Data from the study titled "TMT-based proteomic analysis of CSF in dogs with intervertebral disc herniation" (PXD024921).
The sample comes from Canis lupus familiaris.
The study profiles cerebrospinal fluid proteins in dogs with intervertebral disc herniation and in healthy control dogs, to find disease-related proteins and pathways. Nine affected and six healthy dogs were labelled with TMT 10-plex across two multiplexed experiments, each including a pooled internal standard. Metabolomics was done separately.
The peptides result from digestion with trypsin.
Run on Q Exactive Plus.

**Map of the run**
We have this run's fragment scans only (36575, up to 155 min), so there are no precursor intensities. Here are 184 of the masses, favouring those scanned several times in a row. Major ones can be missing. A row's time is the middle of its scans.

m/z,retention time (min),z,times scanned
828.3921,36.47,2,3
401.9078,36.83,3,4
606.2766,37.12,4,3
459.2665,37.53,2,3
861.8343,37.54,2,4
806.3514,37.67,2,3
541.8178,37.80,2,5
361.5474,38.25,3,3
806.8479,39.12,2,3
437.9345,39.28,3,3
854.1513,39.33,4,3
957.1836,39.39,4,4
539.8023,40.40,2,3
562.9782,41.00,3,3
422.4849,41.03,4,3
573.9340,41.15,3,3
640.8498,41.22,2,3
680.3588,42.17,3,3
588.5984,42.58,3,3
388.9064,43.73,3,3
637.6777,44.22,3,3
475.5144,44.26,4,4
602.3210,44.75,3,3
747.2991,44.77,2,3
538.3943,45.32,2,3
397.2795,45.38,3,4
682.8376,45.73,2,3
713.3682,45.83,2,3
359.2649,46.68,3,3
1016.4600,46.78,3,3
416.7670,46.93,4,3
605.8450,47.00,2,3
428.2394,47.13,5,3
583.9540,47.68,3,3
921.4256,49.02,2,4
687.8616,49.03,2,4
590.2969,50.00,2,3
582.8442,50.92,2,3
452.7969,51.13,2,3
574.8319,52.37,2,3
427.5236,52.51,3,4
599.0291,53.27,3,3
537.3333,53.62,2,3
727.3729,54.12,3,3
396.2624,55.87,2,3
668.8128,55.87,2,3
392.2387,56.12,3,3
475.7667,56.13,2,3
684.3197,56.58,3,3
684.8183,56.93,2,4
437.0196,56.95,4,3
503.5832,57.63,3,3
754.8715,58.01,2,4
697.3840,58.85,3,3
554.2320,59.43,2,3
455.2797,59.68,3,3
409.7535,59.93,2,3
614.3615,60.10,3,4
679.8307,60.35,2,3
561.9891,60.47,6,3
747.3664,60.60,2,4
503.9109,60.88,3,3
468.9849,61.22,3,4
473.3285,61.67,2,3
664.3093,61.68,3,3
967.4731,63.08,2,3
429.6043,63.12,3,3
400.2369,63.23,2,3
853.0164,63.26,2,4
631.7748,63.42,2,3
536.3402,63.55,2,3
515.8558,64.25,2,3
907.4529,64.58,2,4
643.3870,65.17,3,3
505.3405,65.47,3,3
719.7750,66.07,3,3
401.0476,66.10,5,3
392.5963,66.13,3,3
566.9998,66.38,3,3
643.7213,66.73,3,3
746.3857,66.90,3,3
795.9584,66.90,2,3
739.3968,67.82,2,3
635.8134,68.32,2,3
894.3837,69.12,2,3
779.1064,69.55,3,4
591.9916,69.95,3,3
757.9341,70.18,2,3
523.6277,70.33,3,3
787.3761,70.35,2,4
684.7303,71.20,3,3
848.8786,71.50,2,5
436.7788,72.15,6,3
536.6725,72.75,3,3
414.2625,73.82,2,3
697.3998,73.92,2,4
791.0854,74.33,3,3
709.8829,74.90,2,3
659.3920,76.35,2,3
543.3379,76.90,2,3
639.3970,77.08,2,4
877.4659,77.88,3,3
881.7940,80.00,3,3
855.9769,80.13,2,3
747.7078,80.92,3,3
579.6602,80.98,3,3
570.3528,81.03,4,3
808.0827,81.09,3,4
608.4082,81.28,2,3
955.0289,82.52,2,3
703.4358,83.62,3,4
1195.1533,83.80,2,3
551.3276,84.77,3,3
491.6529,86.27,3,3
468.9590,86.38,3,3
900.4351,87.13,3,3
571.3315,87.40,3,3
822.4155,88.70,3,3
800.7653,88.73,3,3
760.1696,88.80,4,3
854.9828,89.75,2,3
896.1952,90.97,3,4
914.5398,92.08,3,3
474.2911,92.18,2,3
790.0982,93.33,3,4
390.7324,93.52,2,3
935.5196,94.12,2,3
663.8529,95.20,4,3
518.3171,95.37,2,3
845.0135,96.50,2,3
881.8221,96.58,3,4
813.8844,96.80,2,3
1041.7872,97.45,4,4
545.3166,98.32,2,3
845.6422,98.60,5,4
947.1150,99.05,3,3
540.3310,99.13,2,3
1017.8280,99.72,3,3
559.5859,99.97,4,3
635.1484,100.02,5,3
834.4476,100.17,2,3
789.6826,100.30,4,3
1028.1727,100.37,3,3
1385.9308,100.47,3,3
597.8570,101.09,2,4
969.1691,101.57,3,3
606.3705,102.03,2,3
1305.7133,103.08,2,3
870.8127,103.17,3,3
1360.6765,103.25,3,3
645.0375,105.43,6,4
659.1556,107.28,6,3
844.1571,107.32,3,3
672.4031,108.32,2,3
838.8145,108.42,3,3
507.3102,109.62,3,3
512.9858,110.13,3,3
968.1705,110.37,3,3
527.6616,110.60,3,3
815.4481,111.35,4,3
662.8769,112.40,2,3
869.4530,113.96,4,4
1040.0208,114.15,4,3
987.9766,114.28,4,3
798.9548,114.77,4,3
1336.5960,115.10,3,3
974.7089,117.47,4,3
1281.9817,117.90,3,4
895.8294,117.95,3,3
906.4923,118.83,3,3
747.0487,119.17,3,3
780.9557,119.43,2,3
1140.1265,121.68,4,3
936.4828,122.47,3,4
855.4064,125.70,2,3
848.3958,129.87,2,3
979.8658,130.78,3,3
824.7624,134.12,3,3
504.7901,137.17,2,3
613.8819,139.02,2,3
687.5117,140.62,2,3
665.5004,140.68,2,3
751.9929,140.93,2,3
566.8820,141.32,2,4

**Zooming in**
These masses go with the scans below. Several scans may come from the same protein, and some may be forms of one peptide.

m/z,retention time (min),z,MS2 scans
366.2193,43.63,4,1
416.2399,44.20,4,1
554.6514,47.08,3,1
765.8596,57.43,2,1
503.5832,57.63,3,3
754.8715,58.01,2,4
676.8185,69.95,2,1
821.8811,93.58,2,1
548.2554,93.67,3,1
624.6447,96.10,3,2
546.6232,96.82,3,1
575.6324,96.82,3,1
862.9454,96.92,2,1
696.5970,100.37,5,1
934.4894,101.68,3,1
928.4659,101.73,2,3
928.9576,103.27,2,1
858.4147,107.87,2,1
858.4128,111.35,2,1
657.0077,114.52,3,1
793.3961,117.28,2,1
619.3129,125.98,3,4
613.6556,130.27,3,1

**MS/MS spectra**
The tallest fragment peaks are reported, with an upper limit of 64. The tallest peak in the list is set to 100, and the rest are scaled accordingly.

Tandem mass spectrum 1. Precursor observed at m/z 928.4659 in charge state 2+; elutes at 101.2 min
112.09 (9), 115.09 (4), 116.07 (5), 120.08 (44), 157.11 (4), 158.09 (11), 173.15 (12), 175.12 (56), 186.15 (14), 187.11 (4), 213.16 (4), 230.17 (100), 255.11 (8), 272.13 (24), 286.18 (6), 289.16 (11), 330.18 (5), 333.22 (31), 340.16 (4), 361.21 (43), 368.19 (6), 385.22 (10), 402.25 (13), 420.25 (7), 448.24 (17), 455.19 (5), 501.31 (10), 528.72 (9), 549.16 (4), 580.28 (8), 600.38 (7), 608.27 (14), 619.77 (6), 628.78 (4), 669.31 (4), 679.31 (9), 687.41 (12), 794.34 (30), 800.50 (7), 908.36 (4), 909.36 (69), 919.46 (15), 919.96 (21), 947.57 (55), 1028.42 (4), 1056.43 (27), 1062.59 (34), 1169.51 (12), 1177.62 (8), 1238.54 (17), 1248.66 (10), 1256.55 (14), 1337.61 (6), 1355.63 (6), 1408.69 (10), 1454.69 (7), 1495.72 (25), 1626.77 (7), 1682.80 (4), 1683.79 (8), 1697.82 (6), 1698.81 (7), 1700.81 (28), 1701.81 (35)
Peak identities: 112.09 -> imm. R-NH3; 120.08 -> imm. F; 157.11 -> y1-H2O; 158.09 -> y1-NH3; 175.12 -> y1; 187.11 -> int(SV); 213.16 -> int(VL); 230.17 -> intact tag; 272.13 -> y2-NH3; 286.18 -> int(SVV); 289.16 -> y2; 333.22 -> a1; 361.21 -> b1; 385.22 -> y3-NH3; 402.25 -> y3; 420.25 -> a2; 448.24 -> b2; 501.31 -> y4; 580.28 -> a3; 600.38 -> y5; 608.27 -> b3; 679.31 -> b4; 687.41 -> y6; 794.34 -> b5; 800.50 -> y7; 909.36 -> b6; 919.46 -> p-H2O++; 919.96 -> p-NH3++; 947.57 -> y8; 1056.43 -> b7; 1062.59 -> y9; 1169.51 -> b8; 1177.62 -> y10; 1238.54 -> b9-H2O; 1248.66 -> y11; 1256.55 -> b9; 1337.61 -> b10-H2O; 1355.63 -> b10; 1408.69 -> y12; 1454.69 -> b11; 1495.72 -> y13
Proposed peptide: [TMT6plex]-MSC[Carbamidomethyl]ADDFLSVVLNR
Estimated confidence: confident, 99%
From: a variant or close relative of Albumin (ALB, P49822)

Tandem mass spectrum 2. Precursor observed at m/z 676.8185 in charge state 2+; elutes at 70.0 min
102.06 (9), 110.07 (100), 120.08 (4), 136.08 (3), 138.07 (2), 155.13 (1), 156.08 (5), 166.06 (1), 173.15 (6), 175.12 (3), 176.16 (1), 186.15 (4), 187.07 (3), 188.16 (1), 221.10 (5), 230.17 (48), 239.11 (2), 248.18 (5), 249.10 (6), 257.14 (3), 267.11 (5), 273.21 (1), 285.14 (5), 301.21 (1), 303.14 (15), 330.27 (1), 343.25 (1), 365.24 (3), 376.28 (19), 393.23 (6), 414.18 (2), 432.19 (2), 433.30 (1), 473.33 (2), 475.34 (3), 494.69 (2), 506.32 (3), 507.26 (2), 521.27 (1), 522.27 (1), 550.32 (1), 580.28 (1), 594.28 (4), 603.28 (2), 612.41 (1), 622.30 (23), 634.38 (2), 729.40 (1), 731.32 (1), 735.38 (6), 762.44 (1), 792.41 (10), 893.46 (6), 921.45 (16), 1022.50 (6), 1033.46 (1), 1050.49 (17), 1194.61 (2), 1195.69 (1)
Peak identities: 102.06 -> imm. E; 110.07 -> imm. H; 120.08 -> imm. F; 136.08 -> imm. Y; 187.07 -> int(GE); 230.17 -> intact tag; 239.11 -> int(EH-CO); 249.10 -> int(EH-H2O); 267.11 -> int(EH); 285.14 -> y2-H2O; 303.14 -> y2; 365.24 -> a1; 393.23 -> b1; 414.18 -> y3-H2O; 432.19 -> y3; 594.28 -> b8++; 622.30 -> b3; 735.38 -> b4; 792.41 -> b5; 893.46 -> a6; 921.45 -> b6; 1022.50 -> a7; 1033.46 -> b7-NH3; 1050.49 -> b7
Proposed peptide: [TMT6plex]-YNDLGEEHF
Estimated confidence: confident, 99%
From: Albumin (ALB, P49822)

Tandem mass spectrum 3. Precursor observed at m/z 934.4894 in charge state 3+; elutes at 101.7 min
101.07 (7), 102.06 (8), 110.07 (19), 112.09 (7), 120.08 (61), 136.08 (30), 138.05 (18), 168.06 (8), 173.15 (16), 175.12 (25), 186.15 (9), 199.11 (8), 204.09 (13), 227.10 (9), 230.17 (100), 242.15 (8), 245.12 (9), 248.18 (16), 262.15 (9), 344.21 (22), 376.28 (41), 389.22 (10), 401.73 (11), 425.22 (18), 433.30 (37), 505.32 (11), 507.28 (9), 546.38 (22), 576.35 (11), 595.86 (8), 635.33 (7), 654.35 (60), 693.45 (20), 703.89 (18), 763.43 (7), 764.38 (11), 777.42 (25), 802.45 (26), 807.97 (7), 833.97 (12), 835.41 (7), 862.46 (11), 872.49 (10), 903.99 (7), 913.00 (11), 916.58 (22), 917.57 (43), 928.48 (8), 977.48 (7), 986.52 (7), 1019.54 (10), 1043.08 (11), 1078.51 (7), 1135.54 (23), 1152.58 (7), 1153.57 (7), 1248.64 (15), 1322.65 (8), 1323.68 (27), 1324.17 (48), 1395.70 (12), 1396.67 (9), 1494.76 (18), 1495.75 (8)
Peak identities: 101.07 -> imm. Q; 102.06 -> imm. E; 112.09 -> imm. R-NH3; 120.08 -> imm. F; 136.08 -> imm. Y; 175.12 -> y1; 230.17 -> intact tag; 245.12 -> y2-NH3; 262.15 -> y2; 344.21 -> b1; 425.22 -> y3; 507.28 -> b2; 635.33 -> b3; 654.35 -> b7++; 703.89 -> b8++; 764.38 -> b4; 777.42 -> b9++; 833.97 -> b10++; 835.41 -> b5; 862.46 -> b11++; 903.99 -> b12-H2O++; 913.00 -> b12++; 928.48 -> p-H2O+++; 977.48 -> y7; 986.52 -> b13++; 1019.54 -> y15++; 1043.08 -> b14++; 1078.51 -> y8; 1135.54 -> y9; 1248.64 -> y10; 1395.70 -> y11; 1494.76 -> y12
Proposed peptide: [TMT6plex]-NYQEAK[TMT6plex]DVFLGTFLYEYSR
Estimated confidence: confident, 99%
From: a variant or close relative of Albumin (ALB, P49822)

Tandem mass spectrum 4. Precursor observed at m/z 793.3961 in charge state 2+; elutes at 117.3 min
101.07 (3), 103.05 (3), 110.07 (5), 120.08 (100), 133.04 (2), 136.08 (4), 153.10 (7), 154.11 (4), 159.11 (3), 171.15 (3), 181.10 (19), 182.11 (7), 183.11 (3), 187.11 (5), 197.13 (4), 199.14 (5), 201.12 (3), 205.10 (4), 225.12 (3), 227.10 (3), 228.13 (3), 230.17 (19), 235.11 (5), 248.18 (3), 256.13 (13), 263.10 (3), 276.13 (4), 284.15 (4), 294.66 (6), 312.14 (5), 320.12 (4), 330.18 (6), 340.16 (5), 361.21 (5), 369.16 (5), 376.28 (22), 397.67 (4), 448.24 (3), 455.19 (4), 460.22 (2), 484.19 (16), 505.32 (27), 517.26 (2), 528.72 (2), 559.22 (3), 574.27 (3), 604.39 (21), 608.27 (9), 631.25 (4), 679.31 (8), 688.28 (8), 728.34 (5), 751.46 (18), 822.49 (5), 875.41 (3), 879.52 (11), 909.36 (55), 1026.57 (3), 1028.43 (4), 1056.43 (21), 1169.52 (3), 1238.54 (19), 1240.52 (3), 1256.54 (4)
Against scan 1, this peptide measures about 270.14 Da lighter. Recurring here: scan 1's b1, b2, b3, b4, b6, b7, b8 and b9.
Peak identities: 120.08 -> imm. F; 133.04 -> imm. C(cam); 230.17 -> intact tag; 361.21 -> b1; 448.24 -> b2; 608.27 -> b3; 679.31 -> b4; 909.36 -> b6; 1056.43 -> b7; 1169.52 -> b8; 1238.54 -> b9-H2O; 1256.54 -> b9
Proposed peptide: [TMT6plex]-MSC[Carbamidomethyl]ADDFLSVVL
Estimated confidence: confident, 99%
From: a variant or close relative of Albumin (ALB, P49822)

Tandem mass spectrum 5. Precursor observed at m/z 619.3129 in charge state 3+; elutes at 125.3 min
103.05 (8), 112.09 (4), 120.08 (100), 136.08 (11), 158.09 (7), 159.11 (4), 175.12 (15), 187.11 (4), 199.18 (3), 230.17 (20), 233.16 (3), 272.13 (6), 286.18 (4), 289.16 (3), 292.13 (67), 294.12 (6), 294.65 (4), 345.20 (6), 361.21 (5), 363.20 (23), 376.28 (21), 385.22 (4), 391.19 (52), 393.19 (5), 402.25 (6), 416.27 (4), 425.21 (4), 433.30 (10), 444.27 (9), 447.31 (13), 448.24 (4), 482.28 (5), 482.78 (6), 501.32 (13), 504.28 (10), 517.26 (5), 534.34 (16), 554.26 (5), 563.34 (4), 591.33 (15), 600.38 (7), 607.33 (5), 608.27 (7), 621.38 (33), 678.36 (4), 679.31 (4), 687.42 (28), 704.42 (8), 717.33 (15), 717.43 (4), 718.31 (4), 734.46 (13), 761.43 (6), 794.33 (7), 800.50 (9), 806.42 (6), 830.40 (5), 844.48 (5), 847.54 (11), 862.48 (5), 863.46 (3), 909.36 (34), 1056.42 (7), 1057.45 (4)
The same neutral mass as scan 1, at another charge, but 24 min later. Recurring here: that scan's b7, y1, y2, y3, y4, y5, y6 and y7.
Peak identities: 112.09 -> imm. R-NH3; 120.08 -> imm. F; 158.09 -> y1-NH3; 175.12 -> y1; 230.17 -> intact tag; 272.13 -> y2-NH3; 286.18 -> int(SVV); 289.16 -> y2; 361.21 -> b1; 385.22 -> y3-NH3; 402.25 -> y3; 448.24 -> b2; 501.32 -> y4; 600.38 -> y5; 608.27 -> b3; 679.31 -> b4; 687.42 -> y6; 794.33 -> b5; 800.50 -> y7; 909.36 -> b6; 1056.42 -> b7
Proposed peptide: [TMT6plex]-MSC[Carbamidomethyl]ADDFLSVVLNR
Estimated confidence: confident, 99%
From: a variant or close relative of Albumin (ALB, P49822)

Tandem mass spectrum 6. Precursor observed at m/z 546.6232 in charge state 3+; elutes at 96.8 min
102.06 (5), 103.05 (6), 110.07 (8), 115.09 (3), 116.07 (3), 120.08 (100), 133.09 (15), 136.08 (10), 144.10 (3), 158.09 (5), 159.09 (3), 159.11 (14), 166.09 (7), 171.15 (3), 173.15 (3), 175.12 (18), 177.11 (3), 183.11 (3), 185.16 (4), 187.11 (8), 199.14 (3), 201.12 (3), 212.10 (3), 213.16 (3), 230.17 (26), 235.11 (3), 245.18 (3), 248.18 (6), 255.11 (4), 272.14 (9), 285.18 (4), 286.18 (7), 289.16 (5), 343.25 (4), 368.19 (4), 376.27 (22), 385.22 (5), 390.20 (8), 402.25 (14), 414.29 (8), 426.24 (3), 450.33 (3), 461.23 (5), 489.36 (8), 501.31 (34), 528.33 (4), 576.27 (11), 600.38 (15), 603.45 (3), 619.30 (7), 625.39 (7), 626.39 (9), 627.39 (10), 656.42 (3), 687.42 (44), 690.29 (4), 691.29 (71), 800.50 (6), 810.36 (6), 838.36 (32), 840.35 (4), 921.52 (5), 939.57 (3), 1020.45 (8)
Against scan 5, the neutral mass is about 218.07 Da lighter. Recurring here: that scan's y1, y2, y3, y4, y5, y6 and y7. Shifted by that mass: that scan's b3 to 390.20 (b1 here), b5 to 576.27 (b3 here), b6 to 691.29 (b4 here), b7 to 838.36 (b5 here).
Peak identities: 120.08 -> imm. F; 158.09 -> y1-NH3; 159.11 -> int(SV-CO); 171.15 -> int(VV-CO); 175.12 -> y1; 183.11 -> int(LS-H2O); 185.16 -> int(VL-CO); 187.11 -> int(SV); 199.14 -> int(VV); 201.12 -> int(LS); 213.16 -> int(VL); 230.17 -> intact tag; 272.14 -> y2-NH3; 286.18 -> int(SVV); 289.16 -> y2; 385.22 -> y3-NH3; 390.20 -> b1; 402.25 -> y3; 501.31 -> y4; 576.27 -> b3; 600.38 -> y5; 687.42 -> y6; 691.29 -> b4; 800.50 -> y7; 838.36 -> b5
Proposed peptide: [TMT6plex]-C[Carbamidomethyl]ADDFLSVVLNR
Estimated confidence: confident, 99%
From: a variant or close relative of Albumin (ALB, P49822)

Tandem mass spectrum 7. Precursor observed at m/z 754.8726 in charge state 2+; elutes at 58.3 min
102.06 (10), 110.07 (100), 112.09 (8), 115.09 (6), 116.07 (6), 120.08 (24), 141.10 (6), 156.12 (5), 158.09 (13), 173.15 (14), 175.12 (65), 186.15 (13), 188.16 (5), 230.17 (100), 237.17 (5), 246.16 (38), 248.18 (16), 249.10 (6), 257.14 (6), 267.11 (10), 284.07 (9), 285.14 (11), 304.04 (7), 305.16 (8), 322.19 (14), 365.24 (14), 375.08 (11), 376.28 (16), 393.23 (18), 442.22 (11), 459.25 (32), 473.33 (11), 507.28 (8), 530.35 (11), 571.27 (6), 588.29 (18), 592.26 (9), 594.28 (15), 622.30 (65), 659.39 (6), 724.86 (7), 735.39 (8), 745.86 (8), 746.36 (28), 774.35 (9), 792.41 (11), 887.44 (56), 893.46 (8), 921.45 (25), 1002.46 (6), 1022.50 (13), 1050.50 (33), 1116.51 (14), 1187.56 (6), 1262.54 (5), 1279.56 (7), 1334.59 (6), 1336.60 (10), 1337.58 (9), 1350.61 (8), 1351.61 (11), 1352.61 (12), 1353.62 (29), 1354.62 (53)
Relative to scan 2, the neutral mass is about 156.11 Da heavier. Recurring here: that scan's b1, b3, b4, b5, b6, b7 and b8++. Shifted by that mass: that scan's y2 to 459.25 (y3 here), y3 to 588.29 (y4 here).
Peak identities: 102.06 -> imm. E; 110.07 -> imm. H; 112.09 -> imm. R-NH3; 120.08 -> imm. F; 158.09 -> y1-NH3; 175.12 -> y1; 230.17 -> intact tag; 249.10 -> int(EH-H2O); 257.14 -> int(HF-CO); 267.11 -> int(EH); 285.14 -> int(HF); 305.16 -> y2-NH3; 322.19 -> y2; 365.24 -> a1; 393.23 -> b1; 442.22 -> y3-NH3; 459.25 -> y3; 507.28 -> b2; 588.29 -> y4; 594.28 -> b8++; 622.30 -> b3; 735.39 -> b4; 745.86 -> p-H2O++; 746.36 -> p-NH3++; 774.35 -> y6; 792.41 -> b5; 887.44 -> y7; 893.46 -> a6; 921.45 -> b6; 1022.50 -> a7; 1050.50 -> b7; 1116.51 -> y9; 1187.56 -> b8
Proposed peptide: [TMT6plex]-YNDLGEEHFR
Estimated confidence: confident, 99%
From: Albumin (ALB, P49822)

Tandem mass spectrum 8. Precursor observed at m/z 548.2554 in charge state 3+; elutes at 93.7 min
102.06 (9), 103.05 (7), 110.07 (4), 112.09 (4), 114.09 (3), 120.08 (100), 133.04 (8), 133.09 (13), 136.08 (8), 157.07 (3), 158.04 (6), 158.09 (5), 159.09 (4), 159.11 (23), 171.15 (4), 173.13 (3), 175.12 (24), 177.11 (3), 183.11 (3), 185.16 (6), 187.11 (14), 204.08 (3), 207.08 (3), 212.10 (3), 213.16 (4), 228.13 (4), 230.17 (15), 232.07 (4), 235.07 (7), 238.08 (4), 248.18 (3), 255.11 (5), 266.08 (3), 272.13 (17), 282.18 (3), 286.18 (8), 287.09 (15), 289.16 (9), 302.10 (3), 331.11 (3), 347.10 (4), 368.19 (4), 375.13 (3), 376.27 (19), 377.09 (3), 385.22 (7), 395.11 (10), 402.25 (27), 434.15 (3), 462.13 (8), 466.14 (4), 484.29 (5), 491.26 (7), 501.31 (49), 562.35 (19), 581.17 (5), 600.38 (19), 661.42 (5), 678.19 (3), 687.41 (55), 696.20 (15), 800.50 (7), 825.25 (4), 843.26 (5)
Relative to scan 5, the neutral mass is about 213.17 Da lighter. Shared peaks include that scan's y1, y2, y3, y4, y5, y6 and y7. Moved by the same mass: scan 5's b2 to 235.07, b3 to 395.11, b4 to 466.14, b5 to 581.17, b6 to 696.20.
Peak identities: 112.09 -> imm. R-NH3; 120.08 -> imm. F; 133.04 -> imm. C(cam); 158.09 -> y1-NH3; 159.11 -> int(SV-CO); 175.12 -> y1; 185.16 -> int(VL-CO); 187.11 -> int(SV); 204.08 -> int(C[Carbamidomethyl]A-CO); 207.08 -> a2; 213.16 -> int(VL); 228.13 -> int(LN); 232.07 -> int(C[Carbamidomethyl]A); 235.07 -> b2; 272.13 -> y2-NH3; 286.18 -> int(SVV); 289.16 -> y2; 302.10 -> int(ADD); 331.11 -> b3-CH4SO; 347.10 -> int(C[Carbamidomethyl]AD); 377.09 -> b3-H2O; 385.22 -> y3-NH3; 395.11 -> b3; 402.25 -> y3; 462.13 -> int(C[Carbamidomethyl]ADD); 466.14 -> b4; 484.29 -> y4-NH3; 501.31 -> y4; 581.17 -> b5; 600.38 -> y5; 687.41 -> y6; 696.20 -> b6; 800.50 -> y7; 825.25 -> b7-H2O; 843.26 -> b7
Proposed peptide: M[Oxidation]SC[Carbamidomethyl]ADDFLSVVLNR
Estimated confidence: confident, 99%
From: a variant or close relative of Albumin (ALB, P49822)

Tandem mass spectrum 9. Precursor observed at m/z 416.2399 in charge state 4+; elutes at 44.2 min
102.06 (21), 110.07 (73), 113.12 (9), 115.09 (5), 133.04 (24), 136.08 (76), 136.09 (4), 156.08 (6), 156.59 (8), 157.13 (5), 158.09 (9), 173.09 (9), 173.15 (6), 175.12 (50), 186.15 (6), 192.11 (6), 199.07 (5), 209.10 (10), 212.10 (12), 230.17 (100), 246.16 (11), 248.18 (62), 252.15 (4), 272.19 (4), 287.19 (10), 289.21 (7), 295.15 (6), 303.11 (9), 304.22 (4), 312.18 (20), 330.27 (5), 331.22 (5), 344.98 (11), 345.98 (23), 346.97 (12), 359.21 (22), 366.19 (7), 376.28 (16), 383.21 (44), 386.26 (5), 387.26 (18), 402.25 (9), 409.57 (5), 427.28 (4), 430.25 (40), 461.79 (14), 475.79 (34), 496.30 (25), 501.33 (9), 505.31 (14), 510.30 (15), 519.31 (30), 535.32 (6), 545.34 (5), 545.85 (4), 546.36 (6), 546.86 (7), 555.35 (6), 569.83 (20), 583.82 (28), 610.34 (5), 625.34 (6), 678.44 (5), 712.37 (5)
Peak identities: 102.06 -> imm. E; 110.07 -> imm. H; 136.08 -> imm. Y; 156.59 -> y2++; 158.09 -> y1-NH3; 175.12 -> y1; 192.11 -> y3++; 209.10 -> int(AH); 230.17 -> intact tag; 295.15 -> y2-NH3; 312.18 -> y2; 331.22 -> a1; 359.21 -> b1; 366.19 -> y3-NH3; 383.21 -> y3; 402.25 -> a2; 430.25 -> b2; 475.79 -> b4++; 496.30 -> y4; 510.30 -> b5-H2O++; 519.31 -> b5++; 535.32 -> y7++; 583.82 -> b6++; 625.34 -> y5; 712.37 -> y6
Proposed peptide: [TMT6plex]-EAYK[TMT6plex]SEIAHR
Estimated confidence: confident, 99%
From: Albumin (ALB, P49822)

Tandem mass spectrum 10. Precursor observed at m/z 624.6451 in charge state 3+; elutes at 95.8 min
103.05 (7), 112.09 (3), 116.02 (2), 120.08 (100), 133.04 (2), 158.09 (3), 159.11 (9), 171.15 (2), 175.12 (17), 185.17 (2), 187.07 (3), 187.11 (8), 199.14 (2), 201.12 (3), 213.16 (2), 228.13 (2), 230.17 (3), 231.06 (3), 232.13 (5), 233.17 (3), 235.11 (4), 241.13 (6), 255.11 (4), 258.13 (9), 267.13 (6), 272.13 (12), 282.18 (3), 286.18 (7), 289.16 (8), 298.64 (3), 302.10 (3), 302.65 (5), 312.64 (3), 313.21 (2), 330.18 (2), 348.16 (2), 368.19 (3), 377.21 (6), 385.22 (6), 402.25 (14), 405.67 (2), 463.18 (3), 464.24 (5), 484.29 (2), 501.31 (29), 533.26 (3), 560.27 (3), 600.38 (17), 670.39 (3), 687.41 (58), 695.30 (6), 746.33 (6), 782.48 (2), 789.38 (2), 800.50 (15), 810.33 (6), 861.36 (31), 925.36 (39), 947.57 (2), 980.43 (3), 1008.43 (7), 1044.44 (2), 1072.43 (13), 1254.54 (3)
Compared with scan 8, this peptide measures about 229.17 Da heavier. Recurring here: that scan's y1, y2, y3, y4, y5, y6 and y7. Moved by the same mass: scan 8's b2 to 464.24, b4 to 695.30, b5 to 810.33, b6 to 925.36, b7 to 1072.43.
Peak identities: 112.09 -> imm. R-NH3; 120.08 -> imm. F; 133.04 -> imm. C(cam); 158.09 -> y1-NH3; 159.11 -> int(SV-CO); 171.15 -> int(VV-CO); 175.12 -> y1; 185.17 -> int(VL-CO); 187.07 -> int(AD); 187.11 -> int(SV); 199.14 -> int(VV); 201.12 -> int(LS); 213.16 -> int(VL); 228.13 -> int(LN); 230.17 -> intact tag; 231.06 -> int(DD); 272.13 -> y2-NH3; 286.18 -> int(SVV); 289.16 -> y2; 302.10 -> int(ADD); 377.21 -> b1; 385.22 -> y3-NH3; 402.25 -> y3; 464.24 -> b2; 484.29 -> y4-NH3; 501.31 -> y4; 560.27 -> b3-CH4SO; 600.38 -> y5; 670.39 -> y6-NH3; 687.41 -> y6; 695.30 -> b4; 746.33 -> b5-CH4SO; 782.48 -> y7-H2O; 800.50 -> y7; 810.33 -> b5; 861.36 -> b6-CH4SO; 925.36 -> b6; 947.57 -> y8; 1008.43 -> b7-CH4SO; 1044.44 -> a7; 1072.43 -> b7; 1254.54 -> b9-H2O
Proposed peptide: [TMT6plex]-M[Oxidation]SC[Carbamidomethyl]ADDFLSVVLNR
Estimated confidence: confident, 99%
From: a variant or close relative of Albumin (ALB, P49822)

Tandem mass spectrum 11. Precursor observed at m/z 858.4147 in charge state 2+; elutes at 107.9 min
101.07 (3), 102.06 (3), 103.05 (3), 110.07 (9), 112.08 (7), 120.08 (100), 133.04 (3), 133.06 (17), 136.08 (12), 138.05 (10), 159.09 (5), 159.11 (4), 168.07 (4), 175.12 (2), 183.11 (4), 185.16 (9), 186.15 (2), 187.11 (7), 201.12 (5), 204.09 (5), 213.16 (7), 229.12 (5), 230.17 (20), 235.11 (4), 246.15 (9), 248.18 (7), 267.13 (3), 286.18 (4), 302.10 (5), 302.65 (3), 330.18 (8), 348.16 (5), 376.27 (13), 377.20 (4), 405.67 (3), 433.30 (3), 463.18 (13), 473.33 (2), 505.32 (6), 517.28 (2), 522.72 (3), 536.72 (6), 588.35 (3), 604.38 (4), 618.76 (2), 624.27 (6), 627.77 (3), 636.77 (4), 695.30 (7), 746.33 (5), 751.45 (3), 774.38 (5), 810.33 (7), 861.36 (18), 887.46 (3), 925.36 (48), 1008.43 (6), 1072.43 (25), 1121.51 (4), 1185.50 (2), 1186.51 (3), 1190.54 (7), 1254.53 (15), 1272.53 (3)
Relative to scan 10, the neutral mass is about 156.10 Da lighter. Shared peaks include scan 10's b1, b4, b5, b6 and b7. Moved by the same mass: that scan's y2 to 133.06 (y1 here), y3 to 246.15 (y2 here).
Peak identities: 120.08 -> imm. F; 133.04 -> imm. C(cam); 133.06 -> y1; 159.11 -> int(SV-CO); 183.11 -> int(LS-H2O); 185.16 -> int(VL-CO); 187.11 -> int(SV); 201.12 -> int(LS); 213.16 -> int(VL); 229.12 -> y2-NH3; 230.17 -> intact tag; 246.15 -> y2; 286.18 -> int(SVV); 302.10 -> int(ADD); 377.20 -> b1; 624.27 -> b3; 695.30 -> b4; 746.33 -> b5-CH4SO; 810.33 -> b5; 861.36 -> b6-CH4SO; 925.36 -> b6; 1008.43 -> b7-CH4SO; 1072.43 -> b7; 1121.51 -> b8-CH4SO; 1185.50 -> b8; 1254.53 -> b9-H2O; 1272.53 -> b9
Proposed peptide: [TMT6plex]-M[Oxidation]SC[Carbamidomethyl]ADDFLSVVLN
Estimated confidence: confident, 99%
From: a variant or close relative of Albumin (ALB, P49822)

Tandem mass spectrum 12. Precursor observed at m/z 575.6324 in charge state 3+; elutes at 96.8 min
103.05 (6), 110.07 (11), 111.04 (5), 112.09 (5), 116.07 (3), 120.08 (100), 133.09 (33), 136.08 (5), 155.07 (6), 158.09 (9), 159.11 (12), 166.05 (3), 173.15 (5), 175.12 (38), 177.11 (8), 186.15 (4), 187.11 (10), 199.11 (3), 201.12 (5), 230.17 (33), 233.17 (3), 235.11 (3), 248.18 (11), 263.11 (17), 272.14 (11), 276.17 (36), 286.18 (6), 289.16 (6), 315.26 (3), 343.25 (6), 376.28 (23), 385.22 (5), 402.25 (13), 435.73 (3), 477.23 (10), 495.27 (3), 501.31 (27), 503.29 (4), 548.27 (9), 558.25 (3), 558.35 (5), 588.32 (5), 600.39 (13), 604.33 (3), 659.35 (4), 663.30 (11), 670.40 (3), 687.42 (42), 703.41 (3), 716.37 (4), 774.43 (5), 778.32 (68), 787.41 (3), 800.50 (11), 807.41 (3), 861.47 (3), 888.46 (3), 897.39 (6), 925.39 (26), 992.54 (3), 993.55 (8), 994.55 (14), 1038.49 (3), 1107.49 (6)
Compared with scan 6, the neutral mass is about 87.03 Da heavier. Shared peaks include scan 6's y1, y2, y3, y4, y5, y6 and y7. Moved by the same mass: scan 6's b1 to 477.23 (b2 here), b3 to 663.30 (b4 here), b4 to 778.32 (b5 here), b5 to 925.39 (b6 here).
Peak identities: 112.09 -> imm. R-NH3; 120.08 -> imm. F; 158.09 -> y1-NH3; 159.11 -> int(SV-CO); 175.12 -> y1; 187.11 -> int(SV); 201.12 -> int(LS); 230.17 -> intact tag; 272.14 -> y2-NH3; 286.18 -> int(SVV); 289.16 -> y2; 385.22 -> y3-NH3; 402.25 -> y3; 477.23 -> b2; 501.31 -> y4; 548.27 -> b3; 600.39 -> y5; 663.30 -> b4; 687.42 -> y6; 778.32 -> b5; 800.50 -> y7; 925.39 -> b6; 1107.49 -> b8-H2O
Proposed peptide: [TMT6plex]-SC[Carbamidomethyl]ADDFLSVVLNR
Estimated confidence: confident, 99%
From: a variant or close relative of Albumin (ALB, P49822)

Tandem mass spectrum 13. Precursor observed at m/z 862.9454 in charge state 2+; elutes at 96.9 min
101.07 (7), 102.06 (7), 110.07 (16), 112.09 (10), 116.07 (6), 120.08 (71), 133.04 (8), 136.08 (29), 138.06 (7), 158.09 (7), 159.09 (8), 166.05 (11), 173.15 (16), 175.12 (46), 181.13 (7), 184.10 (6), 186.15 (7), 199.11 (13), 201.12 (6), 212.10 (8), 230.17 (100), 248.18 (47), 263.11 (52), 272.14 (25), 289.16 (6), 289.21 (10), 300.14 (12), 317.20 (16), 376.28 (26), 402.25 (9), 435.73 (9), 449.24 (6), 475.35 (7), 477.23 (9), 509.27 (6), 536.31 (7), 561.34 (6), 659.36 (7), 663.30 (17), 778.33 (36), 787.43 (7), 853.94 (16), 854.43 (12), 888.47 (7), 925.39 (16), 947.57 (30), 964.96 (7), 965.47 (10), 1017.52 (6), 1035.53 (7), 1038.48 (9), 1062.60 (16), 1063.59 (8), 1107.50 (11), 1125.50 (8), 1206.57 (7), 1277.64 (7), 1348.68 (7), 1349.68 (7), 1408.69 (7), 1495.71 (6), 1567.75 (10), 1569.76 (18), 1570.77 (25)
Same neutral mass as scan 12, at another charge and at about the same time. Recurring here: that scan's b2, b4, b5, b6, y1, y2 and y3.
Peak identities: 112.09 -> imm. R-NH3; 120.08 -> imm. F; 133.04 -> imm. C(cam); 158.09 -> y1-NH3; 175.12 -> y1; 230.17 -> intact tag; 272.14 -> y2-NH3; 289.16 -> y2; 289.21 -> a1; 317.20 -> b1; 402.25 -> y3; 449.24 -> a2; 477.23 -> b2; 663.30 -> b4; 778.33 -> b5; 853.94 -> p-H2O++; 854.43 -> p-NH3++; 925.39 -> b6; 947.57 -> y8; 1038.48 -> b7; 1062.60 -> y9; 1107.50 -> b8-H2O; 1125.50 -> b8; 1206.57 -> b9-H2O; 1408.69 -> y12
Proposed peptide: [TMT6plex]-SC[Carbamidomethyl]ADDFLSVVLNR
Estimated confidence: confident, 99%
From: a variant or close relative of Albumin (ALB, P49822)

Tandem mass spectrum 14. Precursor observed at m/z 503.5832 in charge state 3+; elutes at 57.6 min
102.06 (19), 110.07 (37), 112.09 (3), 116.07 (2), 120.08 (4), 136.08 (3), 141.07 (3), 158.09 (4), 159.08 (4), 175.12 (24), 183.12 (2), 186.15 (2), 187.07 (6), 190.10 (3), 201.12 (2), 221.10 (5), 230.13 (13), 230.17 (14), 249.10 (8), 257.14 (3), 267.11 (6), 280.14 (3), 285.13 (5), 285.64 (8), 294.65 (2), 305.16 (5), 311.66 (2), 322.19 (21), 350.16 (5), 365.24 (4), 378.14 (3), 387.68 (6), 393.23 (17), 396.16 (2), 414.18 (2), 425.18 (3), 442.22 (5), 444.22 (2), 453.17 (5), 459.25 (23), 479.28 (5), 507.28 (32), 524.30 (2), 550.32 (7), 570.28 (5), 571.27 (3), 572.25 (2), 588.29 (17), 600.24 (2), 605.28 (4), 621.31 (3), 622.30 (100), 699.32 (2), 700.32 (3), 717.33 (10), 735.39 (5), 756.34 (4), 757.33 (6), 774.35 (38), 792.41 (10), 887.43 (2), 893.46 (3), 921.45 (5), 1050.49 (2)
The same neutral mass as scan 7, in a different charge state. The peaks in common include scan 7's b6, b7, y1, y2, y3, y4, y6 and y7.
Peak identities: 102.06 -> imm. E; 110.07 -> imm. H; 112.09 -> imm. R-NH3; 120.08 -> imm. F; 136.08 -> imm. Y; 158.09 -> y1-NH3; 159.08 -> int(GE-CO); 175.12 -> y1; 187.07 -> int(GE); 230.13 -> y3++; 230.17 -> intact tag; 249.10 -> int(EH-H2O); 257.14 -> int(HF-CO); 267.11 -> int(EH); 285.13 -> int(HF); 285.64 -> y4-H2O++; 294.65 -> y4++; 305.16 -> y2-NH3; 322.19 -> y2; 350.16 -> y5-H2O++; 365.24 -> a1; 387.68 -> y6++; 393.23 -> b1; 414.18 -> int(EHF); 442.22 -> y3-NH3; 444.22 -> y7++; 453.17 -> int(GEEH); 459.25 -> y3; 479.28 -> a2; 507.28 -> b2; 570.28 -> y4-H2O; 588.29 -> y4; 605.28 -> b3-NH3; 622.30 -> b3; 699.32 -> y5-H2O; 717.33 -> y5; 735.39 -> b4; 756.34 -> y6-H2O; 757.33 -> y6-NH3; 774.35 -> y6; 792.41 -> b5; 887.43 -> y7; 893.46 -> a6; 921.45 -> b6; 1050.49 -> b7
Proposed peptide: [TMT6plex]-YNDLGEEHFR
Estimated confidence: confident, 99%
From: Albumin (ALB, P49822)

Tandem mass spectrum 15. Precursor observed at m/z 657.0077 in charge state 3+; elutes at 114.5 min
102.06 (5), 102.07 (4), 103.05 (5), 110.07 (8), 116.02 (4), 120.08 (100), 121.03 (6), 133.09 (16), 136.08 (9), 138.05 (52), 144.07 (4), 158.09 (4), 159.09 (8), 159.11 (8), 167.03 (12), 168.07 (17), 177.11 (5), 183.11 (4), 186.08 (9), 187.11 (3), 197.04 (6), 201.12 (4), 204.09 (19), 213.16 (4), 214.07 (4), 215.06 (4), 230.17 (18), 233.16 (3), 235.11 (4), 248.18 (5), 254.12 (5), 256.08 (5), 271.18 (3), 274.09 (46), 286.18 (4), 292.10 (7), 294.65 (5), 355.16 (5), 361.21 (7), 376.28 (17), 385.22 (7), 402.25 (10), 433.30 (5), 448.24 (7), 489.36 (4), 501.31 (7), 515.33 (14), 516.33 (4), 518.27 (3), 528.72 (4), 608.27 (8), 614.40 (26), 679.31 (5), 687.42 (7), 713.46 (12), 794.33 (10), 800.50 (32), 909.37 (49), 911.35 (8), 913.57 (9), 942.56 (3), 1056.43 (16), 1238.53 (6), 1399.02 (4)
Relative to scan 1, the neutral mass is about 113.08 Da heavier. Shared peaks include scan 1's b1, b2, b3, b4, b5, b6 and b7. Shifted by that mass: scan 1's y2 to 402.25 (y3 here), y3 to 515.33 (y4 here), y4 to 614.40 (y5 here), y5 to 713.46 (y6 here), y6 to 800.50 (y7 here).
Peak identities: 120.08 -> imm. F; 159.11 -> int(SV-CO); 183.11 -> int(LS-H2O); 187.11 -> int(SV); 201.12 -> int(LS); 213.16 -> int(VL); 230.17 -> intact tag; 271.18 -> y2-NH3; 286.18 -> int(SVV); 361.21 -> b1; 385.22 -> y3-NH3; 402.25 -> y3; 448.24 -> b2; 515.33 -> y4; 608.27 -> b3; 614.40 -> y5; 679.31 -> b4; 713.46 -> y6; 794.33 -> b5; 800.50 -> y7; 909.37 -> b6; 913.57 -> y8; 1056.43 -> b7; 1238.53 -> b9-H2O
Proposed peptide: [TMT6plex]-MSC[Carbamidomethyl]ADDFLSVVLNRL
Estimated confidence: confident, 99%
From: a variant or close relative of Albumin (ALB, P49822)

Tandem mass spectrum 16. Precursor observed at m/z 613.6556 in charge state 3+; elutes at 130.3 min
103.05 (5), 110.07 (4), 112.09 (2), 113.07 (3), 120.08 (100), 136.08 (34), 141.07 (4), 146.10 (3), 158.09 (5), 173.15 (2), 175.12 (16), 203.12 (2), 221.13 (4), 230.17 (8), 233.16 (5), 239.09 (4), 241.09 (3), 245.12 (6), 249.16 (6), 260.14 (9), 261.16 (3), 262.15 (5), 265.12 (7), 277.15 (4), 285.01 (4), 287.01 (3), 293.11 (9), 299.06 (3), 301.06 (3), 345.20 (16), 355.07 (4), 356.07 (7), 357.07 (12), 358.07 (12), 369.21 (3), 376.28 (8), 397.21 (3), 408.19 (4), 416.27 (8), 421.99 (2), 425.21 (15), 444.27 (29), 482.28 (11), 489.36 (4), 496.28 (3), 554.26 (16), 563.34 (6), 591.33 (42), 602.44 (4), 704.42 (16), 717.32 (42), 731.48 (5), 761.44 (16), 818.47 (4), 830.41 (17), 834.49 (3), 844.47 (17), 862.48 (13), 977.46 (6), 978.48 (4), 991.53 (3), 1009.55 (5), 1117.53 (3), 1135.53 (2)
Against scan 3, this peptide measures about 962.50 Da lighter. Recurring here: scan 3's y1, y2, y3 and y7.
Peak identities: 112.09 -> imm. R-NH3; 120.08 -> imm. F; 136.08 -> imm. Y; 158.09 -> y1-NH3; 175.12 -> y1; 230.17 -> intact tag; 233.16 -> int(FL-CO); 245.12 -> y2-NH3; 249.16 -> int(LY-CO); 261.16 -> int(FL); 262.15 -> y2; 265.12 -> int(YE-CO); 277.15 -> int(LY); 293.11 -> int(YE); 345.20 -> b1; 408.19 -> y3-NH3; 416.27 -> a2; 425.21 -> y3; 444.27 -> b2; 554.26 -> y4; 563.34 -> a3; 591.33 -> b3; 704.42 -> b4; 717.32 -> y5; 761.44 -> b5; 830.41 -> y6; 834.49 -> a6; 844.47 -> b6-H2O; 862.48 -> b6; 977.46 -> y7; 1009.55 -> b7; 1117.53 -> y9-H2O
Proposed peptide: [TMT6plex]-DVFLGTFLYEYSR
Estimated confidence: confident, 99%
From: a variant or close relative of Albumin (ALB, P49822)

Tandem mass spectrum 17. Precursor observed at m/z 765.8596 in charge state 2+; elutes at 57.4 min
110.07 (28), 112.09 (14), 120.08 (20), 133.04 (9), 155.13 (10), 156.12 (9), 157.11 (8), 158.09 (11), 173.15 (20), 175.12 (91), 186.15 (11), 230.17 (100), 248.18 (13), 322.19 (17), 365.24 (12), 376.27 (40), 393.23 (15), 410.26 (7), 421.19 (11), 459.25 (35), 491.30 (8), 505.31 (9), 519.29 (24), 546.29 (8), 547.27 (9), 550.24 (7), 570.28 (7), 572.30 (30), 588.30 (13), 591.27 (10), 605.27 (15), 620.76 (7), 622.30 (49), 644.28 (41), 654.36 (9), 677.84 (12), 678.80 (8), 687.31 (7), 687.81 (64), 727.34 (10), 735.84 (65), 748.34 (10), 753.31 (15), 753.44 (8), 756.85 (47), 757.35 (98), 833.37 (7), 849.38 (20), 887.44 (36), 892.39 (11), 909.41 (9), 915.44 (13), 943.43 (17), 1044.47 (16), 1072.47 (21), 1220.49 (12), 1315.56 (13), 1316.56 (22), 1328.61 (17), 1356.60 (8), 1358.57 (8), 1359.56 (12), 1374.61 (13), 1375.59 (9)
Compared with scan 7, the neutral mass is about 21.97 Da heavier. Recurring here: scan 7's b1, y1, y2, y3 and y7. Shifted by that mass, divided by the ion's charge: that scan's b3 to 644.28, b6 to 943.43, b7 to 1072.47, b8++ to 605.27.
Peak identities: 110.07 -> imm. H; 112.09 -> imm. R-NH3; 120.08 -> imm. F; 157.11 -> y1-H2O; 158.09 -> y1-NH3; 175.12 -> y1; 230.17 -> intact tag; 322.19 -> y2; 365.24 -> a1; 393.23 -> b1; 459.25 -> y3; 570.28 -> y4-H2O; 605.27 -> b8++; 644.28 -> b3; 678.80 -> b9++; 756.85 -> p-H2O++; 757.35 -> p-NH3++; 887.44 -> y7; 915.44 -> a6; 943.43 -> b6; 1072.47 -> b7; 1328.61 -> a9; 1356.60 -> b9
Proposed peptide: [TMT6plex]-YNDLGEEHFR, carrying a sodium ion in place of a proton (+21.982 Da) at an undetermined site
Estimated confidence: fairly confident, 90%
From: Albumin (ALB, P49822)

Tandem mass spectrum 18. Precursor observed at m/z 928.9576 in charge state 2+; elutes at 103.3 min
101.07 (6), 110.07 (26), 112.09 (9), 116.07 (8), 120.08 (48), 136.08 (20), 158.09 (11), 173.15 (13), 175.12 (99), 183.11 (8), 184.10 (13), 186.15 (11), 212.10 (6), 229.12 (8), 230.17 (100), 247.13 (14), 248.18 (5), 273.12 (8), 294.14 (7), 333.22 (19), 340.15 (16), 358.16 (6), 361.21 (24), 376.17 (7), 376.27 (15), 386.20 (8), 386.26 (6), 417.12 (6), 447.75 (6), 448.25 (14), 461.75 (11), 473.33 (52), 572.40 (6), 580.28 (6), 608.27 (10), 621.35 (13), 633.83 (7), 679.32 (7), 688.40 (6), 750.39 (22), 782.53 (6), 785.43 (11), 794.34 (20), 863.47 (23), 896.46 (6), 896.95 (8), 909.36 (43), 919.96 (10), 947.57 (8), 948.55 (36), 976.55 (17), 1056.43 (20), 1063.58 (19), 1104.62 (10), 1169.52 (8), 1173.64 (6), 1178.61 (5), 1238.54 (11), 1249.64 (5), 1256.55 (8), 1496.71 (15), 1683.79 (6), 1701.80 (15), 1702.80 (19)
Compared with scan 1, the neutral mass is about 0.98 Da heavier. The peaks in common include scan 1's b3, b4, b5, b6, b7, b8, b9 and y1. Moved by the same mass: that scan's y6 to 688.40, y8 to 948.55, y9 to 1063.58, y10 to 1178.61, y11 to 1249.64.
Peak identities: 112.09 -> imm. R-NH3; 120.08 -> imm. F; 158.09 -> y1-NH3; 175.12 -> y1; 229.12 -> int(LN[Deamidated]); 230.17 -> intact tag; 273.12 -> y2-NH3; 333.22 -> a1; 361.21 -> b1; 386.20 -> y3-NH3; 448.25 -> b2; 580.28 -> a3; 608.27 -> b3; 679.32 -> b4; 688.40 -> y6; 794.34 -> b5; 909.36 -> b6; 919.96 -> p-H2O++; 948.55 -> y8; 1056.43 -> b7; 1063.58 -> y9; 1169.52 -> b8; 1178.61 -> y10; 1238.54 -> b9-H2O; 1249.64 -> y11; 1256.55 -> b9; 1496.71 -> y13
Proposed peptide: [TMT6plex]-MSC[Carbamidomethyl]ADDFLSVVLN[Deamidated]R
Estimated confidence: confident, 99%
From: a variant or close relative of Albumin (ALB, P49822)

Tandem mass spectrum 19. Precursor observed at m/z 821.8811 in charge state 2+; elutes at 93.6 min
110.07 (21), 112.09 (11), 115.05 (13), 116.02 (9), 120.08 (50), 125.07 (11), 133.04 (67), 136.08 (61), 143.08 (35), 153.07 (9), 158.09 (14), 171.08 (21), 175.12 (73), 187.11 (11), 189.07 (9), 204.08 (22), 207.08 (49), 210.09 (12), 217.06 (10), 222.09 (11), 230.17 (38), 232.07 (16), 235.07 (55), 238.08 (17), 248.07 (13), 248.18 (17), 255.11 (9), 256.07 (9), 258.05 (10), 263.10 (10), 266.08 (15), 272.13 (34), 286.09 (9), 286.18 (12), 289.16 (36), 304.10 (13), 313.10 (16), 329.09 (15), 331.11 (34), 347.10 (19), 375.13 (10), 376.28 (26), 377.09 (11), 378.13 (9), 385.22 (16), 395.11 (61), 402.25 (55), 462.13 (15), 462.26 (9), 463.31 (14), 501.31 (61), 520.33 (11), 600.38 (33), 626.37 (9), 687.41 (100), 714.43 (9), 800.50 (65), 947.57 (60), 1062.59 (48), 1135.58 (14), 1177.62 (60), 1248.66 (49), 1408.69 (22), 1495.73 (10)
The same neutral mass as scan 8, at another charge and at about the same time. Shared peaks include scan 8's b3, y1, y2, y3, y4, y5, y6 and y7.
Peak identities: 112.09 -> imm. R-NH3; 120.08 -> imm. F; 133.04 -> imm. C(cam); 158.09 -> y1-NH3; 171.08 -> b2-CH4SO; 175.12 -> y1; 187.11 -> int(SV); 204.08 -> int(C[Carbamidomethyl]A-CO); 207.08 -> a2; 217.06 -> b2-H2O; 232.07 -> int(C[Carbamidomethyl]A); 235.07 -> b2; 248.07 -> int(SC[Carbamidomethyl]); 263.10 -> int(DF); 272.13 -> y2-NH3; 286.18 -> int(SVV); 289.16 -> y2; 331.11 -> b3-CH4SO; 347.10 -> int(C[Carbamidomethyl]AD); 377.09 -> b3-H2O; 378.13 -> int(DDF); 385.22 -> y3-NH3; 395.11 -> b3; 402.25 -> y3; 462.13 -> int(C[Carbamidomethyl]ADD); 501.31 -> y4; 600.38 -> y5; 687.41 -> y6; 800.50 -> y7; 947.57 -> y8; 1062.59 -> y9; 1177.62 -> y10; 1248.66 -> y11; 1408.69 -> y12; 1495.73 -> y13
Proposed peptide: M[Oxidation]SC[Carbamidomethyl]ADDFLSVVLNR
Estimated confidence: confident, 99%
From: a variant or close relative of Albumin (ALB, P49822)

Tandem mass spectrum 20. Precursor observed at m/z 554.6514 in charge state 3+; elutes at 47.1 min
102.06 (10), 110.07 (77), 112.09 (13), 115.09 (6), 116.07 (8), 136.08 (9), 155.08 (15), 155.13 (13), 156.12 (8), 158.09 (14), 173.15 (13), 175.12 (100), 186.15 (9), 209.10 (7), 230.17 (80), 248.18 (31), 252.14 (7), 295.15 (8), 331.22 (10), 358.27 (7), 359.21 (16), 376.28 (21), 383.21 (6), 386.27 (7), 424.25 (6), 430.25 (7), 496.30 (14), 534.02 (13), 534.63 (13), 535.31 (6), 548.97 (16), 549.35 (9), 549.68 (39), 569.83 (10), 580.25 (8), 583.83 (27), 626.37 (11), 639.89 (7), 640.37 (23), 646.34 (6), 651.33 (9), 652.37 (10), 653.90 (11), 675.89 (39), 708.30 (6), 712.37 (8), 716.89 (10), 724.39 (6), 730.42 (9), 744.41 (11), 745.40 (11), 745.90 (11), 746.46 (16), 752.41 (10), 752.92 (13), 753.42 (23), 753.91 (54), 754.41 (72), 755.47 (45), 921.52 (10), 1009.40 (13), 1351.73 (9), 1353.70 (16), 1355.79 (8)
Same neutral mass as scan 9, in a different charge state, but 3 min later. Shared peaks include scan 9's b1, b2, b6++, y1, y3, y4, y6 and y7++.
Peak identities: 102.06 -> imm. E; 110.07 -> imm. H; 112.09 -> imm. R-NH3; 136.08 -> imm. Y; 158.09 -> y1-NH3; 175.12 -> y1; 230.17 -> intact tag; 295.15 -> y2-NH3; 331.22 -> a1; 359.21 -> b1; 383.21 -> y3; 430.25 -> b2; 496.30 -> y4; 535.31 -> y7++; 548.97 -> p-NH3+++; 583.83 -> b6++; 640.37 -> b7++; 652.37 -> y9++; 675.89 -> b8++; 712.37 -> y6; 744.41 -> b9++
Proposed peptide: [TMT6plex]-EAYK[TMT6plex]SEIAHR
Estimated confidence: confident, 99%
From: Albumin (ALB, P49822)

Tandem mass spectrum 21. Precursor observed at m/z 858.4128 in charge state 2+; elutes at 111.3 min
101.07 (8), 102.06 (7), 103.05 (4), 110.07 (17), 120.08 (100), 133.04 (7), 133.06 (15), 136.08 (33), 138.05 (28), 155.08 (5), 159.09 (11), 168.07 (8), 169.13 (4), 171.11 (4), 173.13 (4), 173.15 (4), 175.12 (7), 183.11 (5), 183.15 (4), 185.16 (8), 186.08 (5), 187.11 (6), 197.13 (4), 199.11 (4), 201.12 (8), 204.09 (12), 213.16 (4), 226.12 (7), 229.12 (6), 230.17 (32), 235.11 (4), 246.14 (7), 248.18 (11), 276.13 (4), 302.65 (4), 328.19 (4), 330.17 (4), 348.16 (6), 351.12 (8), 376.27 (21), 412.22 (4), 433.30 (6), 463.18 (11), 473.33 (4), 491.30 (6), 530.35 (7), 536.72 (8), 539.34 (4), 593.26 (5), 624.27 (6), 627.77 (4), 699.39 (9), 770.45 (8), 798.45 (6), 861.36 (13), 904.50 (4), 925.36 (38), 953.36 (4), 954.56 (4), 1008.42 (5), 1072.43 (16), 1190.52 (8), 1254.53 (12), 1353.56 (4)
The same precursor as scan 11, but 3 min later. Shared peaks include scan 11's b3, b6, b7, y1 and y2.
Peak identities: 120.08 -> imm. F; 133.04 -> imm. C(cam); 133.06 -> y1; 229.12 -> y2-NH3; 230.17 -> intact tag; 246.14 -> y2; 328.19 -> y3-NH3; 624.27 -> b3; 861.36 -> b6-CH4SO; 925.36 -> b6; 1072.43 -> b7; 1254.53 -> b9-H2O
Proposed peptide: [TMT6plex]-M[Oxidation]SC[Carbamidomethyl]ADDFLSVVLN
Estimated confidence: fairly confident, 85%
From: a variant or close relative of Albumin (ALB, P49822)

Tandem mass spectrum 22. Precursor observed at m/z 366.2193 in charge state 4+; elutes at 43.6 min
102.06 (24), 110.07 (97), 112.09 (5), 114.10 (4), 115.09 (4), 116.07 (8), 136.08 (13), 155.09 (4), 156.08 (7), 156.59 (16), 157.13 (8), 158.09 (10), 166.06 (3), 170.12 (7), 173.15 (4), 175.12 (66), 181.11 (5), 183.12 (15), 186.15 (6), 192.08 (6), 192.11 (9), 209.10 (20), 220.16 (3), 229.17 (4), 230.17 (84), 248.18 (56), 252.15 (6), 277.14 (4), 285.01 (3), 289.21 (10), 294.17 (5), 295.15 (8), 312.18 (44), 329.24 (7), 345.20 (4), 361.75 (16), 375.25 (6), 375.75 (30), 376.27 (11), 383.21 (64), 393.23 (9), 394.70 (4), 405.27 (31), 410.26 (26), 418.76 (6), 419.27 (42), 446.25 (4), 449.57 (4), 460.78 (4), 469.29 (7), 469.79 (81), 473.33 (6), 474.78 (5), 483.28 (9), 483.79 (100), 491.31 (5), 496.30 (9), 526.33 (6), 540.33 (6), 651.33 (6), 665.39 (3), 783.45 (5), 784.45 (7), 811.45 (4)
Relative to scan 9, the neutral mass is about 200.08 Da lighter. Recurring here: scan 9's y1, y2, y2++, y3, y3++ and y4. Moved by the same mass, divided by the ion's charge: scan 9's b4++ to 375.75 (b2++ here), b5++ to 419.27 (b3++ here), b6++ to 483.79 (b4++ here).
Peak identities: 102.06 -> imm. E; 110.07 -> imm. H; 112.09 -> imm. R-NH3; 136.08 -> imm. Y; 156.59 -> y2++; 158.09 -> y1-NH3; 175.12 -> y1; 181.11 -> int(AH-CO); 192.11 -> y3++; 209.10 -> int(AH); 230.17 -> intact tag; 294.17 -> y2-H2O; 295.15 -> y2-NH3; 312.18 -> y2; 375.75 -> b2++; 383.21 -> y3; 393.23 -> b1; 410.26 -> b3-H2O++; 419.27 -> b3++; 474.78 -> b4-H2O++; 483.79 -> b4++; 496.30 -> y4; 540.33 -> b5++
Proposed peptide: [TMT6plex]-YK[TMT6plex]SEIAHR
Estimated confidence: confident, 99%
From: Albumin (ALB, P49822)

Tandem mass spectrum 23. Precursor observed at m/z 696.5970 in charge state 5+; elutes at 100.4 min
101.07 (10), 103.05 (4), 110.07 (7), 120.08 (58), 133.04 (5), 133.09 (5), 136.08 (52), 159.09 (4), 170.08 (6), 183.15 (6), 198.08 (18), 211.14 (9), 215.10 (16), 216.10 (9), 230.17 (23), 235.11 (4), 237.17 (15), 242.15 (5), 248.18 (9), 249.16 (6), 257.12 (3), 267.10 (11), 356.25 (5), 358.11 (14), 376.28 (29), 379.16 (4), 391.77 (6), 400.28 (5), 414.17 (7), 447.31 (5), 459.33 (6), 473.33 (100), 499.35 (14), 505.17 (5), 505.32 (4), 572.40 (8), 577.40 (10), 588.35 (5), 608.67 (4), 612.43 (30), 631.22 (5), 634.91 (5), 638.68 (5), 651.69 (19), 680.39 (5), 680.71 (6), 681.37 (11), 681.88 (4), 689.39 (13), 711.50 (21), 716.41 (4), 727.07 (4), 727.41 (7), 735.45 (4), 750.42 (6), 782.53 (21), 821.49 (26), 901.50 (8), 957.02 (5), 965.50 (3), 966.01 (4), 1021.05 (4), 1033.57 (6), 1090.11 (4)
Peak identities: 101.07 -> imm. Q; 110.07 -> imm. H; 120.08 -> imm. F; 133.04 -> imm. C(cam); 136.08 -> imm. Y; 216.10 -> int(SQ); 230.17 -> intact tag; 235.11 -> int(FS); 242.15 -> int(LQ); 257.12 -> int(QQ); 376.28 -> y1; 379.16 -> int(SQY); 400.28 -> b2; 447.31 -> y2; 459.33 -> y4++; 499.35 -> b3; 577.40 -> y6++; 612.43 -> b4; 634.91 -> y7++; 711.50 -> b5; 782.53 -> b6; 821.49 -> y10++; 901.50 -> y11++; 957.02 -> y12-NH3++; 1021.05 -> y13-NH3++
Proposed peptide: [TMT6plex]-GLVLVAFSQYLQQC[Carbamidomethyl]PFEDHVK[TMT6plex]LAK[TMT6plex] with an M+1 precursor
Estimated confidence: fairly confident, 95%
From: Albumin (ALB, P49822)

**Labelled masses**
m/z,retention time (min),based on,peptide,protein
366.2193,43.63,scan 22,[TMT6plex]-YK[TMT6plex]SEIAHR,ALB
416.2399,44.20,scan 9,[TMT6plex]-EAYK[TMT6plex]SEIAHR,ALB
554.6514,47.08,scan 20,[TMT6plex]-EAYK[TMT6plex]SEIAHR,ALB
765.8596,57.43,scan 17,"[TMT6plex]-YNDLGEEHFR and a sodium ion in place of a proton (+21.982 Da), position not fixed by the fragments",ALB
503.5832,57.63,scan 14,[TMT6plex]-YNDLGEEHFR,ALB
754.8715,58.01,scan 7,[TMT6plex]-YNDLGEEHFR,ALB
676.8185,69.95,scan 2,[TMT6plex]-YNDLGEEHF,ALB
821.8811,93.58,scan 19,M[Oxidation]SC[Carbamidomethyl]ADDFLSVVLNR,a variant or close relative of ALB
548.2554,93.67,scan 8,M[Oxidation]SC[Carbamidomethyl]ADDFLSVVLNR,a variant or close relative of ALB
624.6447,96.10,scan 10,[TMT6plex]-M[Oxidation]SC[Carbamidomethyl]ADDFLSVVLNR,a variant or close relative of ALB
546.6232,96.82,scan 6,[TMT6plex]-C[Carbamidomethyl]ADDFLSVVLNR,a variant or close relative of ALB
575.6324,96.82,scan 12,[TMT6plex]-SC[Carbamidomethyl]ADDFLSVVLNR,a variant or close relative of ALB
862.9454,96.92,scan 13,[TMT6plex]-SC[Carbamidomethyl]ADDFLSVVLNR,a variant or close relative of ALB
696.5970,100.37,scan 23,[TMT6plex]-GLVLVAFSQYLQQC[Carbamidomethyl]PFEDHVK[TMT6plex]LAK[TMT6plex] with an M+1 precursor,ALB
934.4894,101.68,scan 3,[TMT6plex]-NYQEAK[TMT6plex]DVFLGTFLYEYSR,a variant or close relative of ALB
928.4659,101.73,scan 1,[TMT6plex]-MSC[Carbamidomethyl]ADDFLSVVLNR,a variant or close relative of ALB
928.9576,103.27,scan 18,[TMT6plex]-MSC[Carbamidomethyl]ADDFLSVVLN[Deamidated]R,a variant or close relative of ALB
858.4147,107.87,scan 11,[TMT6plex]-M[Oxidation]SC[Carbamidomethyl]ADDFLSVVLN,a variant or close relative of ALB
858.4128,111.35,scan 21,[TMT6plex]-M[Oxidation]SC[Carbamidomethyl]ADDFLSVVLN,a variant or close relative of ALB
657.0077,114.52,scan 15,[TMT6plex]-MSC[Carbamidomethyl]ADDFLSVVLNRL,a variant or close relative of ALB
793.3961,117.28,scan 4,[TMT6plex]-MSC[Carbamidomethyl]ADDFLSVVL,a variant or close relative of ALB
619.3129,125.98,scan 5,[TMT6plex]-MSC[Carbamidomethyl]ADDFLSVVLNR,a variant or close relative of ALB
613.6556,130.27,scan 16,[TMT6plex]-DVFLGTFLYEYSR,a variant or close relative of ALB

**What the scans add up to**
- Scans 1, 2, 3, 4, 5, 6, 7, 8, 9, 10, 11, 12, 13, 14, 15, 16, 17, 18, 19, 20, 21, 22 and 23: 13 peptides of Albumin (ALB, P49822) or of its close relatives.